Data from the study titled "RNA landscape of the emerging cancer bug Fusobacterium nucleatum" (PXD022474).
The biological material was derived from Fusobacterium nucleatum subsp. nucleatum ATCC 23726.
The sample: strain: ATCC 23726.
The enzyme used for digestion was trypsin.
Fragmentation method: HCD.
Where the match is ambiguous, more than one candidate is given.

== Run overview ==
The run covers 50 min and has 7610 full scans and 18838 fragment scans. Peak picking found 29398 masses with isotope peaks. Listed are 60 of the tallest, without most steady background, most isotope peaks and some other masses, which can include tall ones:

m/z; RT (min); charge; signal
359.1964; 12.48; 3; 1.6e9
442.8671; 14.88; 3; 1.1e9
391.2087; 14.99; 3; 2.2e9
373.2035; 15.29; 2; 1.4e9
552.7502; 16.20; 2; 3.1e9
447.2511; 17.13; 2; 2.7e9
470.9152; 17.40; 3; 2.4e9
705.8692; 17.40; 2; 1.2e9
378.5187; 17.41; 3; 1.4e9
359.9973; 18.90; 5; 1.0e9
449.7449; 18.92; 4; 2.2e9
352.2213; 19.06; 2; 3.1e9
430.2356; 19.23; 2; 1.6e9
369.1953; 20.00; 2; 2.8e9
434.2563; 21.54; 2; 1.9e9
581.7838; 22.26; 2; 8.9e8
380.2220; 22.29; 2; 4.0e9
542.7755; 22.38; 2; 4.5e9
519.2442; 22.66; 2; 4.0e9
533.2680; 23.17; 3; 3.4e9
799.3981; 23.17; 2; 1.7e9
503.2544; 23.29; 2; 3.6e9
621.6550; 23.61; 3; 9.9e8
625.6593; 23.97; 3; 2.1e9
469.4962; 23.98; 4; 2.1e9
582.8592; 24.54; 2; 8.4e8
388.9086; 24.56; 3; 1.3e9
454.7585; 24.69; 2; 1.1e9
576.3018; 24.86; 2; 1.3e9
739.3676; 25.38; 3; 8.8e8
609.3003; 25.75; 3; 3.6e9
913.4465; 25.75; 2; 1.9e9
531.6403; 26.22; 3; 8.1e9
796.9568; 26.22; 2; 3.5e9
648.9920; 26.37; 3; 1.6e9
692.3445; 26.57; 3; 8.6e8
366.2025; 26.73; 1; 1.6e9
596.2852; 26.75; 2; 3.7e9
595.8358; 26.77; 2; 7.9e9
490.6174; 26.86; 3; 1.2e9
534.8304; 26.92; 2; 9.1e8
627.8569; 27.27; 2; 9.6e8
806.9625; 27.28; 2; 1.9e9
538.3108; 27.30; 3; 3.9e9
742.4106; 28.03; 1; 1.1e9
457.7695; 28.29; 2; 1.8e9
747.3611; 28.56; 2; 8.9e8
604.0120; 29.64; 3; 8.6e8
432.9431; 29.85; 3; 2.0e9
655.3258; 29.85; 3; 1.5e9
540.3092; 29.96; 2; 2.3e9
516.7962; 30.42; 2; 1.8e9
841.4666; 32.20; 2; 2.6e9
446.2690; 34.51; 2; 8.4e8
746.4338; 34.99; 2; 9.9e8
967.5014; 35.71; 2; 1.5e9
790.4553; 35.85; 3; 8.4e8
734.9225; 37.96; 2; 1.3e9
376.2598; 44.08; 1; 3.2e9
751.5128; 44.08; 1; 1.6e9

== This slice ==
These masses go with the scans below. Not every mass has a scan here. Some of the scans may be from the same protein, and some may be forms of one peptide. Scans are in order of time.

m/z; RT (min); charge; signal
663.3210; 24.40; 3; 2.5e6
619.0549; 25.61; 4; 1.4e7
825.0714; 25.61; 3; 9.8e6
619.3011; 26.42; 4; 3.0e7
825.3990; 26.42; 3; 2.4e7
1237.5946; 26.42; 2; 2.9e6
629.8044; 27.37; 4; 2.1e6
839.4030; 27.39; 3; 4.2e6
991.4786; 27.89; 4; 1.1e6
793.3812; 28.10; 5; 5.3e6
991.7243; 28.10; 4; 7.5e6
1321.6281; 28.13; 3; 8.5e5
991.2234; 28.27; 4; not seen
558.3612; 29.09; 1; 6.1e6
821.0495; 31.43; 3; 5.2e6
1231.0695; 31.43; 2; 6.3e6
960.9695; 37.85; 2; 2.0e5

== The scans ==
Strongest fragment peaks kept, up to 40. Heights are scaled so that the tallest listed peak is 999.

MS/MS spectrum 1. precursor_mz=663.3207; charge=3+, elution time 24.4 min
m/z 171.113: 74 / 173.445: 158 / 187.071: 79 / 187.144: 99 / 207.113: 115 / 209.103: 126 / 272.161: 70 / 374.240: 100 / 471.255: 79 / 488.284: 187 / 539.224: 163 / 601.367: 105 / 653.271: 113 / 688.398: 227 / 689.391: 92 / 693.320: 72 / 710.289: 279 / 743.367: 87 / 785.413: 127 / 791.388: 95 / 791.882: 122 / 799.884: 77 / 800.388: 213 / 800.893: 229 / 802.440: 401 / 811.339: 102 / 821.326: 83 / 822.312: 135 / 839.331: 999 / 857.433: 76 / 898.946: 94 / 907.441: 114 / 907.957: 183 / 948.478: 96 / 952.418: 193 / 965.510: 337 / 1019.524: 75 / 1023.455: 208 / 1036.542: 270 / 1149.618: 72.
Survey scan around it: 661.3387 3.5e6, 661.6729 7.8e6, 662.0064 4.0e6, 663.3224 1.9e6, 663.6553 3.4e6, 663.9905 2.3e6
Matches:
  AHGSGENGEIAYNSLNNIK (99%)
Annotation:
| m/z | ion |
|---|---|
| 374.240 | y3 |
| 488.284 | y4 |
| 601.367 | y5 |
| 688.398 | y6 |
| 802.440 | y7 |
| 965.510 | y8 |
| 1036.542 | y9 |
| 1149.618 | y10 |
| 209.103 | b2 |
| 539.224 | b6 |
| 653.271 | b7 |
| 710.289 | b8 |
| 839.331 | b9 |
| 952.418 | b10 |
| 1023.455 | b11 |
| 471.255 | y4-NH3 |
| 785.413 | y7-NH3 |
| 948.478 | y8-NH3 |
| 1019.524 | y9-NH3 |
| 821.326 | b9-H2O |
| 822.312 | b9-NH3 |
| 811.339 | a9 |
| 187.071 | int GE |

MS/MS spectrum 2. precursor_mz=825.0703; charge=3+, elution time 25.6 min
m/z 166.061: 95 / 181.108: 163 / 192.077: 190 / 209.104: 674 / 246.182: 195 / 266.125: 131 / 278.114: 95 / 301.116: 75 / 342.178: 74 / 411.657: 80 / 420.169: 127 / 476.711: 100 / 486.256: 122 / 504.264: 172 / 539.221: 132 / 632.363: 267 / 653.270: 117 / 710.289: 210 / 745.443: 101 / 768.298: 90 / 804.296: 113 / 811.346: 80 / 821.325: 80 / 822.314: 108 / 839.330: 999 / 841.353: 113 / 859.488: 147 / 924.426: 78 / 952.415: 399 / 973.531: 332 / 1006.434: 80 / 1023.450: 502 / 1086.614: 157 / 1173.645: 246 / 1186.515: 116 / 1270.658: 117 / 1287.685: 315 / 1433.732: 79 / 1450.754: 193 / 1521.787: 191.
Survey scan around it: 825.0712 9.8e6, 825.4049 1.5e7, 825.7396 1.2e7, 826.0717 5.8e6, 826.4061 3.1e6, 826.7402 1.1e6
Compared with scan 1, this peptide measures about 485.25 Da heavier. Shared peaks include that scan's b2, b6, b7, b8, b9, b10 and b11. Shifted by that mass: that scan's y3 to 859.488 (y7 here), y4 to 973.531 (y8 here), y5 to 1086.614 (y9 here), y6 to 1173.645 (y10 here), y7 to 1287.685 (y11 here).
Matches:
  AHGSGENGEIAYNSLNNIKEEVK (99%)
Annotation:
| m/z | ion |
|---|---|
| 246.182 | y2 |
| 504.264 | y4 |
| 632.363 | y5 |
| 745.443 | y6 |
| 859.488 | y7 |
| 973.531 | y8 |
| 1086.614 | y9 |
| 1173.645 | y10 |
| 1287.685 | y11 |
| 1450.754 | y12 |
| 1521.787 | y13 |
| 209.104 | b2 |
| 266.125 | b3 |
| 539.221 | b6 |
| 653.270 | b7 |
| 710.289 | b8 |
| 839.330 | b9 |
| 420.169 | b9++ |
| 952.415 | b10 |
| 476.711 | b10++ |
| 1023.450 | b11 |
| 1186.515 | b12 |
| 486.256 | y4-H2O |
| 1270.658 | y11-NH3 |
| 1433.732 | y12-NH3 |
| 821.325 | b9-H2O |
| 411.657 | b9-NH3++ |
| 1006.434 | b11-NH3 |
| 181.108 | a2 |
| 278.114 | int YN |
| 301.116 | int GEN |
| 342.178 | int LNN |

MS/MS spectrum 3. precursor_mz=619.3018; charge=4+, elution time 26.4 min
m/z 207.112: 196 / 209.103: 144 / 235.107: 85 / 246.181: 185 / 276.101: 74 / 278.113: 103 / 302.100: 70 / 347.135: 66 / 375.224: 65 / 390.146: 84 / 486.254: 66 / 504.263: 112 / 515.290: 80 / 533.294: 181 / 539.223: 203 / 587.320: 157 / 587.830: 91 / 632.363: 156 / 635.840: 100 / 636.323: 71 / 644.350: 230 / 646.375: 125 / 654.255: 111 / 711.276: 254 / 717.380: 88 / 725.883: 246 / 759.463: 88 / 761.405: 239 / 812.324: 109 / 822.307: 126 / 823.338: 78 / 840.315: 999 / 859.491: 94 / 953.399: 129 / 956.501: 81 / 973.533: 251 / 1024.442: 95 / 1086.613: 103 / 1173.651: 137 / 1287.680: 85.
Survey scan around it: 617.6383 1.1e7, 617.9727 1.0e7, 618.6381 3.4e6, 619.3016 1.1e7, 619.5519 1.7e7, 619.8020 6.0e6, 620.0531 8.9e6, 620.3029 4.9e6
Against scan 2, the neutral mass is about 0.99 Da heavier. The peaks in common include that scan's y2, y4, y5, y7, y8, y9, y10 and y11. Moved by the same mass: that scan's b7 to 654.255, b8 to 711.276, b9 to 840.315, b10 to 953.399, b11 to 1024.442.
Matches:
  AHGSGEN[Deamidated]GEIAYNSLNNIKEEVK (98%)
Annotation:
| m/z | ion |
|---|---|
| 246.181 | y2 |
| 375.224 | y3 |
| 504.263 | y4 |
| 632.363 | y5 |
| 859.491 | y7 |
| 973.533 | y8 |
| 1086.613 | y9 |
| 1173.651 | y10 |
| 587.320 | y10++ |
| 1287.680 | y11 |
| 644.350 | y11++ |
| 725.883 | y12++ |
| 761.405 | y13++ |
| 209.103 | b2 |
| 539.223 | b6 |
| 654.255 | b7 |
| 711.276 | b8 |
| 840.315 | b9 |
| 953.399 | b10 |
| 1024.442 | b11 |
| 486.254 | y4-H2O |
| 956.501 | y8-NH3 |
| 635.840 | y11-NH3++ |
| 717.380 | y12-NH3++ |
| 347.135 | b8-H2O++ |
| 822.307 | b9-H2O |
| 812.324 | a9 |
| 207.112 | int AY-CO |
| 235.107 | int AY |
| 278.113 | int YN |
| 302.100 | int GEN[Deamidated] |

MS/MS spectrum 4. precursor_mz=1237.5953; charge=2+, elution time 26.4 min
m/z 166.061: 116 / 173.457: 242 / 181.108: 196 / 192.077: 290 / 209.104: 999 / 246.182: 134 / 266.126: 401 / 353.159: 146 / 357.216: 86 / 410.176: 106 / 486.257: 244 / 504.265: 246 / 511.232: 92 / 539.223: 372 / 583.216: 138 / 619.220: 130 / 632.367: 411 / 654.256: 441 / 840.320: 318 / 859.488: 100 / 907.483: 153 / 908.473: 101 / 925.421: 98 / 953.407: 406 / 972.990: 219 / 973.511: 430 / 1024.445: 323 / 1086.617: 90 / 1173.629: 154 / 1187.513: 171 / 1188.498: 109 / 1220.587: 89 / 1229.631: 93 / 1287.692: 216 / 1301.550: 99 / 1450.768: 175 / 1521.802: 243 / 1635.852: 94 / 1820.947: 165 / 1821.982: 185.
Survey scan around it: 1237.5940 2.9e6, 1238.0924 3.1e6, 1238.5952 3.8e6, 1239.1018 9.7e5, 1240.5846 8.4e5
Same neutral mass as scan 3, at another charge and at about the same time. Recurring here: scan 3's b11, y2, y4, y5, y7, y9, y10 and y11.
Matches:
  AHGSGEN[Deamidated]GEIAYNSLNNIKEEVK (99%)
Annotation:
| m/z | ion |
|---|---|
| 246.182 | y2 |
| 504.265 | y4 |
| 632.367 | y5 |
| 859.488 | y7 |
| 1086.617 | y9 |
| 1173.629 | y10 |
| 1287.692 | y11 |
| 1450.768 | y12 |
| 1521.802 | y13 |
| 1820.947 | y16 |
| 209.104 | b2 |
| 266.126 | b3 |
| 353.159 | b4 |
| 410.176 | b5 |
| 539.223 | b6 |
| 654.256 | b7 |
| 840.320 | b9 |
| 953.407 | b10 |
| 1024.445 | b11 |
| 1187.513 | b12 |
| 1301.550 | b13 |
| 357.216 | y3-H2O |
| 486.257 | y4-H2O |
| 181.108 | a2 |
| 511.232 | a6 |

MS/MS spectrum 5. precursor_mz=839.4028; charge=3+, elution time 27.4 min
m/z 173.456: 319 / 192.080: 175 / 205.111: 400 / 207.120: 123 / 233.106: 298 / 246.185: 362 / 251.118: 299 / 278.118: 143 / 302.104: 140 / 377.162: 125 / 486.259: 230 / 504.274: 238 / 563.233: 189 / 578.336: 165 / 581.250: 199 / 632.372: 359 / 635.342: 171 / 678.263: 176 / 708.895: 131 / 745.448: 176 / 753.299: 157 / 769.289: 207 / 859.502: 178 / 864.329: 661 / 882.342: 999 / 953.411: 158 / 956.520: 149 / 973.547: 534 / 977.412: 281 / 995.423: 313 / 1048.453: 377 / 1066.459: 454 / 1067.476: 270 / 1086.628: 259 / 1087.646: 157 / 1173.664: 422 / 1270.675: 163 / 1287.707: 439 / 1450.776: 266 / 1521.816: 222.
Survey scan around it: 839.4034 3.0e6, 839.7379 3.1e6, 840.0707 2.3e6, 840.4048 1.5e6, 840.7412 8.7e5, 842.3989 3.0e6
Compared with scan 2, this peptide measures about 43.00 Da heavier. Recurring here: that scan's y6, y7, y8, y9, y10, y11, y12 and y13. Moved by the same mass: scan 2's b8 to 753.299, b9 to 882.342, b10 to 995.423, b11 to 1066.459.
Matches:
  [Carbamyl]-AHGSGENGEIAYNSLNNIKEEVK (85%)
Annotation:
| m/z | ion |
|---|---|
| 246.185 | y2 |
| 504.274 | y4 |
| 632.372 | y5 |
| 745.448 | y6 |
| 859.502 | y7 |
| 973.547 | y8 |
| 1086.628 | y9 |
| 1173.664 | y10 |
| 1287.707 | y11 |
| 1450.776 | y12 |
| 1521.816 | y13 |
| 753.299 | b8 |
| 882.342 | b9 |
| 995.423 | b10 |
| 1066.459 | b11 |
| 486.259 | y4-H2O |
| 956.520 | y8-NH3 |
| 578.336 | y10-H2O++ |
| 1270.675 | y11-NH3 |
| 635.342 | y11-H2O++ |
| 678.263 | b7-H2O |
| 864.329 | b9-H2O |
| 977.412 | b10-H2O |
| 1048.453 | b11-H2O |
| 278.118 | int YN |

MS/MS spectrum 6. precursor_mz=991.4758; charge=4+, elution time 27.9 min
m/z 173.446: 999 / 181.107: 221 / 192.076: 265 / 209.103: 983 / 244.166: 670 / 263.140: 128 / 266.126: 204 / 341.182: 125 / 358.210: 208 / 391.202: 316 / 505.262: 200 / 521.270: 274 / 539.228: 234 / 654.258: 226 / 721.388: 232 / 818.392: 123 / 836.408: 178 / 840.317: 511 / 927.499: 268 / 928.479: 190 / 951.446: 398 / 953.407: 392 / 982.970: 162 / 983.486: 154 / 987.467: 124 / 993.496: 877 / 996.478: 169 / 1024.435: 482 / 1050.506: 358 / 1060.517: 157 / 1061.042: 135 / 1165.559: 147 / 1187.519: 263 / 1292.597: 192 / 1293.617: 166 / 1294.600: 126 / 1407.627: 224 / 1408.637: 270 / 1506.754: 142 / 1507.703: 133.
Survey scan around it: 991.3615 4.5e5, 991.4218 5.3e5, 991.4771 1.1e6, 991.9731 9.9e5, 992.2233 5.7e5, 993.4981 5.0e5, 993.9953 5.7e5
Matches:
  AHGSGEN[Deamidated]GEIAYNSLNNIKEEVKVDNQVDDTVYNPK via the M+1 peak (90%)
Annotation:
| m/z | ion |
|---|---|
| 244.166 | y2 |
| 358.210 | y3 |
| 521.270 | y4 |
| 721.388 | y6 |
| 836.408 | y7 |
| 951.446 | y8 |
| 1050.506 | y9 |
| 1292.597 | y11 |
| 1407.627 | y12 |
| 996.478 | y17++ |
| 1060.517 | y18++ |
| 209.103 | b2 |
| 266.126 | b3 |
| 539.228 | b6 |
| 654.258 | b7 |
| 840.317 | b9 |
| 953.407 | b10 |
| 1024.435 | b11 |
| 1187.519 | b12 |
| 341.182 | y3-NH3 |
| 818.392 | y7-H2O |
| 987.467 | y17-H2O++ |
| 1165.559 | y20-NH3++ |
| 181.107 | a2 |
| 263.140 | int VY |
| 1408.637 | y12 iso1 |

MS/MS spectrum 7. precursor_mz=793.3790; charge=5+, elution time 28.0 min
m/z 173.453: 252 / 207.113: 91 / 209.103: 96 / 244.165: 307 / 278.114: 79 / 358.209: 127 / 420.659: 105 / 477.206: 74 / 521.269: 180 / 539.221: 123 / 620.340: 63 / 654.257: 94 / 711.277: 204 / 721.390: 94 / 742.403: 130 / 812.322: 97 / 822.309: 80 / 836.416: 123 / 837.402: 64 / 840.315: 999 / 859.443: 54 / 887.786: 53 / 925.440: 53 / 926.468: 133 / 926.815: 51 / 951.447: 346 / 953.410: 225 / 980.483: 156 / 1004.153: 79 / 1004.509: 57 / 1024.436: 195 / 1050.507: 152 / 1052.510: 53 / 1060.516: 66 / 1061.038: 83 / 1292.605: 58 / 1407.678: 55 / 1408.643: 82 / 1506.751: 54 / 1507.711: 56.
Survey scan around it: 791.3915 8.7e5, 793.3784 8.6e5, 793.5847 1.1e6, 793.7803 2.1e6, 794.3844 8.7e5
Matches:
  AHGSGEN[Deamidated]GEIAYNSLNNIKEEVKVDNQVDDTVYNPK via the M+1 peak (90%)
Annotation:
| m/z | ion |
|---|---|
| 244.165 | y2 |
| 358.209 | y3 |
| 521.269 | y4 |
| 620.340 | y5 |
| 721.390 | y6 |
| 836.416 | y7 |
| 951.447 | y8 |
| 1050.507 | y9 |
| 1292.605 | y11 |
| 1060.516 | y18++ |
| 887.786 | y23+++ |
| 209.103 | b2 |
| 539.221 | b6 |
| 654.257 | b7 |
| 711.277 | b8 |
| 840.315 | b9 |
| 420.659 | b9++ |
| 953.410 | b10 |
| 477.206 | b10++ |
| 1024.436 | b11 |
| 822.309 | b9-H2O |
| 812.322 | a9 |
| 278.114 | int YN |

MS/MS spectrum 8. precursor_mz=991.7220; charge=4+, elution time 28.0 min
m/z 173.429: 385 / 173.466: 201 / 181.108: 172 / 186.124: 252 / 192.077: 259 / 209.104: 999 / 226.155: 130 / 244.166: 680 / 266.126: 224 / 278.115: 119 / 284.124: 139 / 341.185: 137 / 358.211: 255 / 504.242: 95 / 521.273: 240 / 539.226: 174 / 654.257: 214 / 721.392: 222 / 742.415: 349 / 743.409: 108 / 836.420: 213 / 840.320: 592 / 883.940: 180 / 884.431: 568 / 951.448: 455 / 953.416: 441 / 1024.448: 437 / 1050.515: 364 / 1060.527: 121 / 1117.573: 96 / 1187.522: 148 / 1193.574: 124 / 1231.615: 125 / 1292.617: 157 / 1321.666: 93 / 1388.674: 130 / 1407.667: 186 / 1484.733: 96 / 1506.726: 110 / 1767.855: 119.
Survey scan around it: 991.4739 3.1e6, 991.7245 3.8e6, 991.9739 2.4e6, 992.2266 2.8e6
Matches:
  AHGSGEN[Deamidated]GEIAYNSLNNIKEEVKVDNQVDDTVYNPK via the M+2 peak (90%)
Annotation:
| m/z | ion |
|---|---|
| 244.166 | y2 |
| 358.211 | y3 |
| 521.273 | y4 |
| 721.392 | y6 |
| 836.420 | y7 |
| 951.448 | y8 |
| 1050.515 | y9 |
| 1292.617 | y11 |
| 1407.667 | y12 |
| 1506.726 | y13 |
| 1060.527 | y18++ |
| 209.104 | b2 |
| 266.126 | b3 |
| 539.226 | b6 |
| 654.257 | b7 |
| 840.320 | b9 |
| 953.416 | b10 |
| 1024.448 | b11 |
| 1187.522 | b12 |
| 226.155 | y2-H2O |
| 341.185 | y3-NH3 |
| 504.242 | y4-NH3 |
| 1767.855 | y31-H2O++ |
| 181.108 | a2 |
| 278.115 | int YN |

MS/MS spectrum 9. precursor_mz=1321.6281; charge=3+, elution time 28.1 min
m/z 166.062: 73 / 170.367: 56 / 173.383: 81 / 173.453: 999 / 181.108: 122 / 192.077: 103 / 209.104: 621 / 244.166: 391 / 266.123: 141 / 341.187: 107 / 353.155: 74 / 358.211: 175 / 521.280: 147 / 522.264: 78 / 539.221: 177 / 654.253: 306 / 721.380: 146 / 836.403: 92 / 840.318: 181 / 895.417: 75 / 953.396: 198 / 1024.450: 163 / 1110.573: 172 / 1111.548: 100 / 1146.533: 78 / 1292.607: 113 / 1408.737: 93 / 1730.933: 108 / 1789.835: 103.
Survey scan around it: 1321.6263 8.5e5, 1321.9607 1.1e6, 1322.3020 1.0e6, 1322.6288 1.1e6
Matches:
  AHGSGEN[Deamidated]GEIAYNSLNNIKEEVKVDNQVDDTVYNPK via the M+1 peak (90%)
Annotation:
| m/z | ion |
|---|---|
| 244.166 | y2 |
| 358.211 | y3 |
| 521.280 | y4 |
| 721.380 | y6 |
| 836.403 | y7 |
| 1292.607 | y11 |
| 209.104 | b2 |
| 266.123 | b3 |
| 353.155 | b4 |
| 539.221 | b6 |
| 654.253 | b7 |
| 840.318 | b9 |
| 953.396 | b10 |
| 1024.450 | b11 |
| 341.187 | y3-NH3 |
| 181.108 | a2 |

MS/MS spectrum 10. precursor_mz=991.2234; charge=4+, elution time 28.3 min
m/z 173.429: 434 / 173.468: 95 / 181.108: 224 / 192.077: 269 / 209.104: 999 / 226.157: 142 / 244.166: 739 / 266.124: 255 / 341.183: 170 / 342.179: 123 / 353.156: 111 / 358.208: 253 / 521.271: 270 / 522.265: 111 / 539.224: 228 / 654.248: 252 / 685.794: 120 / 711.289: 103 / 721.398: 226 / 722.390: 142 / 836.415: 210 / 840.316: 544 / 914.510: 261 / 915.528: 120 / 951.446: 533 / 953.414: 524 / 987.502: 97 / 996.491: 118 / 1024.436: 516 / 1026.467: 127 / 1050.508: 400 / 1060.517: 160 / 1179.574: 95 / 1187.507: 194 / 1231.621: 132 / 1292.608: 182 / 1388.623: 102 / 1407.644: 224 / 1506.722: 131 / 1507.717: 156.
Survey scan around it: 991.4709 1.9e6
Relative to scan 3, the neutral mass is about 1487.69 Da heavier. The peaks in common include scan 3's b2, b6, b7, b9, b10 and b11.
Matches:
  AHGSGEN[Deamidated]GEIAYNSLNNIKEEVKVDNQVDDTVYNPK (98%)
Annotation:
| m/z | ion |
|---|---|
| 244.166 | y2 |
| 358.208 | y3 |
| 521.271 | y4 |
| 721.398 | y6 |
| 836.415 | y7 |
| 951.446 | y8 |
| 1050.508 | y9 |
| 1292.608 | y11 |
| 1407.644 | y12 |
| 1506.722 | y13 |
| 996.491 | y17++ |
| 1060.517 | y18++ |
| 209.104 | b2 |
| 266.124 | b3 |
| 353.156 | b4 |
| 539.224 | b6 |
| 654.248 | b7 |
| 840.316 | b9 |
| 953.414 | b10 |
| 1024.436 | b11 |
| 1187.507 | b12 |
| 226.157 | y2-H2O |
| 341.183 | y3-NH3 |
| 685.794 | b14-H2O++ |
| 181.108 | a2 |
| 342.179 | int LNN |
| 1507.717 | y13 iso1 |

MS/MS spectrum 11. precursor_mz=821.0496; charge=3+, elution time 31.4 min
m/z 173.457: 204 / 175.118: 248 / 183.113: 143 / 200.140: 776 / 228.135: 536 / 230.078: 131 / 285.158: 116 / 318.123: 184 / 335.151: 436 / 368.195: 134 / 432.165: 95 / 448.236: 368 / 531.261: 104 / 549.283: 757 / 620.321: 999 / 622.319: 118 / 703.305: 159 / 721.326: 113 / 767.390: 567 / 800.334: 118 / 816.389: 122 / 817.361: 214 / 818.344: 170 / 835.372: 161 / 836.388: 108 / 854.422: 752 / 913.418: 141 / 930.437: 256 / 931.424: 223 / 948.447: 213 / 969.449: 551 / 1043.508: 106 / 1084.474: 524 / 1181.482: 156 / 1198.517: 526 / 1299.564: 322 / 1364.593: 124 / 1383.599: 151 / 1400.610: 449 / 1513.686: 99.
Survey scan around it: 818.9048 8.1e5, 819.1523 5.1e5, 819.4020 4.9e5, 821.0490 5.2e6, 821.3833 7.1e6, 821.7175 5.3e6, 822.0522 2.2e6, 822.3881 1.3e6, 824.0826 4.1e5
Matches:
  NLGTYGDGGLITTNDDSFATIC[Carbamidomethyl]R (99%)
Annotation:
| m/z | ion |
|---|---|
| 175.118 | y1 |
| 335.151 | y2 |
| 448.236 | y3 |
| 549.283 | y4 |
| 620.321 | y5 |
| 767.390 | y6 |
| 854.422 | y7 |
| 969.449 | y8 |
| 1084.474 | y9 |
| 1198.517 | y10 |
| 1299.564 | y11 |
| 1400.610 | y12 |
| 1513.686 | y13 |
| 228.135 | b2 |
| 285.158 | b3 |
| 721.326 | b7 |
| 835.372 | b9 |
| 948.447 | b10 |
| 318.123 | y2-NH3 |
| 1181.482 | y10-NH3 |
| 1383.599 | y12-NH3 |
| 368.195 | b4-H2O |
| 531.261 | b5-H2O |
| 703.305 | b7-H2O |
| 817.361 | b9-H2O |
| 818.344 | b9-NH3 |
| 930.437 | b10-H2O |
| 931.424 | b10-NH3 |
| 1043.508 | b11-H2O |
| 200.140 | a2 |
| 230.078 | int ND |

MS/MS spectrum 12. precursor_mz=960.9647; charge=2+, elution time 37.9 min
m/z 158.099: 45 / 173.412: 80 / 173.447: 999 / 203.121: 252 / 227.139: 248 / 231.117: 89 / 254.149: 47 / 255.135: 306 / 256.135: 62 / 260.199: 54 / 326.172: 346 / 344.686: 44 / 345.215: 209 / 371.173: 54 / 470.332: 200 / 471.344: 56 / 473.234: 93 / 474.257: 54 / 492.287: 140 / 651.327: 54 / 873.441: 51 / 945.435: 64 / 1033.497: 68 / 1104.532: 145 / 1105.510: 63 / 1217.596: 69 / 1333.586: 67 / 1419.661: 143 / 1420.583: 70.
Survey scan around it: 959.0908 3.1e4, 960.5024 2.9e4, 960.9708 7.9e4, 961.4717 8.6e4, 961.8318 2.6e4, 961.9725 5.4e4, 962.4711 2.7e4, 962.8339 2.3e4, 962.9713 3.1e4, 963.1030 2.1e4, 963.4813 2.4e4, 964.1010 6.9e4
Matches:
  MVGTLSDIAC[Carbamidomethyl]FSFFPTK (99%)
Annotation:
| m/z | ion |
|---|---|
| 345.215 | y3 |
| 492.287 | y4 |
| 873.441 | y7 |
| 1033.497 | y8 |
| 1104.532 | y9 |
| 1217.596 | y10 |
| 1419.661 | y12 |
| 231.117 | b2 |
| 371.173 | b4-H2O |
| 203.121 | a2 |

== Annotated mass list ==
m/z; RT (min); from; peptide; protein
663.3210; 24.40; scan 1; AHGSGENGEIAYNSLNNIK; degT
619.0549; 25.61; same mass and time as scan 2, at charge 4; AHGSGENGEIAYNSLNNIKEEVK; degT
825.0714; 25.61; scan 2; AHGSGENGEIAYNSLNNIKEEVK; degT
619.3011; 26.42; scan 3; AHGSGEN[Deamidated]GEIAYNSLNNIKEEVK; degT
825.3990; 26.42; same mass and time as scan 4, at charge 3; AHGSGEN[Deamidated]GEIAYNSLNNIKEEVK; degT
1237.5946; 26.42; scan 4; AHGSGEN[Deamidated]GEIAYNSLNNIKEEVK; degT
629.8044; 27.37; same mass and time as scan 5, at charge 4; [Carbamyl]-AHGSGENGEIAYNSLNNIKEEVK; degT
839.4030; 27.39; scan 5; [Carbamyl]-AHGSGENGEIAYNSLNNIKEEVK; degT
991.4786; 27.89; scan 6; AHGSGEN[Deamidated]GEIAYNSLNNIKEEVKVDNQVDDTVYNPK via the M+1 peak; degT
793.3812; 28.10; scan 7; AHGSGEN[Deamidated]GEIAYNSLNNIKEEVKVDNQVDDTVYNPK via the M+1 peak; degT
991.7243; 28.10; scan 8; AHGSGEN[Deamidated]GEIAYNSLNNIKEEVKVDNQVDDTVYNPK via the M+2 peak; degT
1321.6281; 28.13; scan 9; AHGSGEN[Deamidated]GEIAYNSLNNIKEEVKVDNQVDDTVYNPK via the M+1 peak; degT
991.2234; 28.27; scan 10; AHGSGEN[Deamidated]GEIAYNSLNNIKEEVKVDNQVDDTVYNPK; degT
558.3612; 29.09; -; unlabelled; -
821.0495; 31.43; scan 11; NLGTYGDGGLITTNDDSFATIC[Carbamidomethyl]R; degT
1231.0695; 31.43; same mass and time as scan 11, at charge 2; NLGTYGDGGLITTNDDSFATIC[Carbamidomethyl]R; degT
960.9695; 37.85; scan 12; MVGTLSDIAC[Carbamidomethyl]FSFFPTK; degT

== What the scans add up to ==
- Scans 1, 2, 3, 4, 5, 6, 7, 8, 9, 10, 11 and 12: 5 peptides of DegT/DnrJ/EryC1/StrS aminotransferase family protein (degT, D5RFH1). These scans cover residues 177-216 and 220-255 of its 402 residues.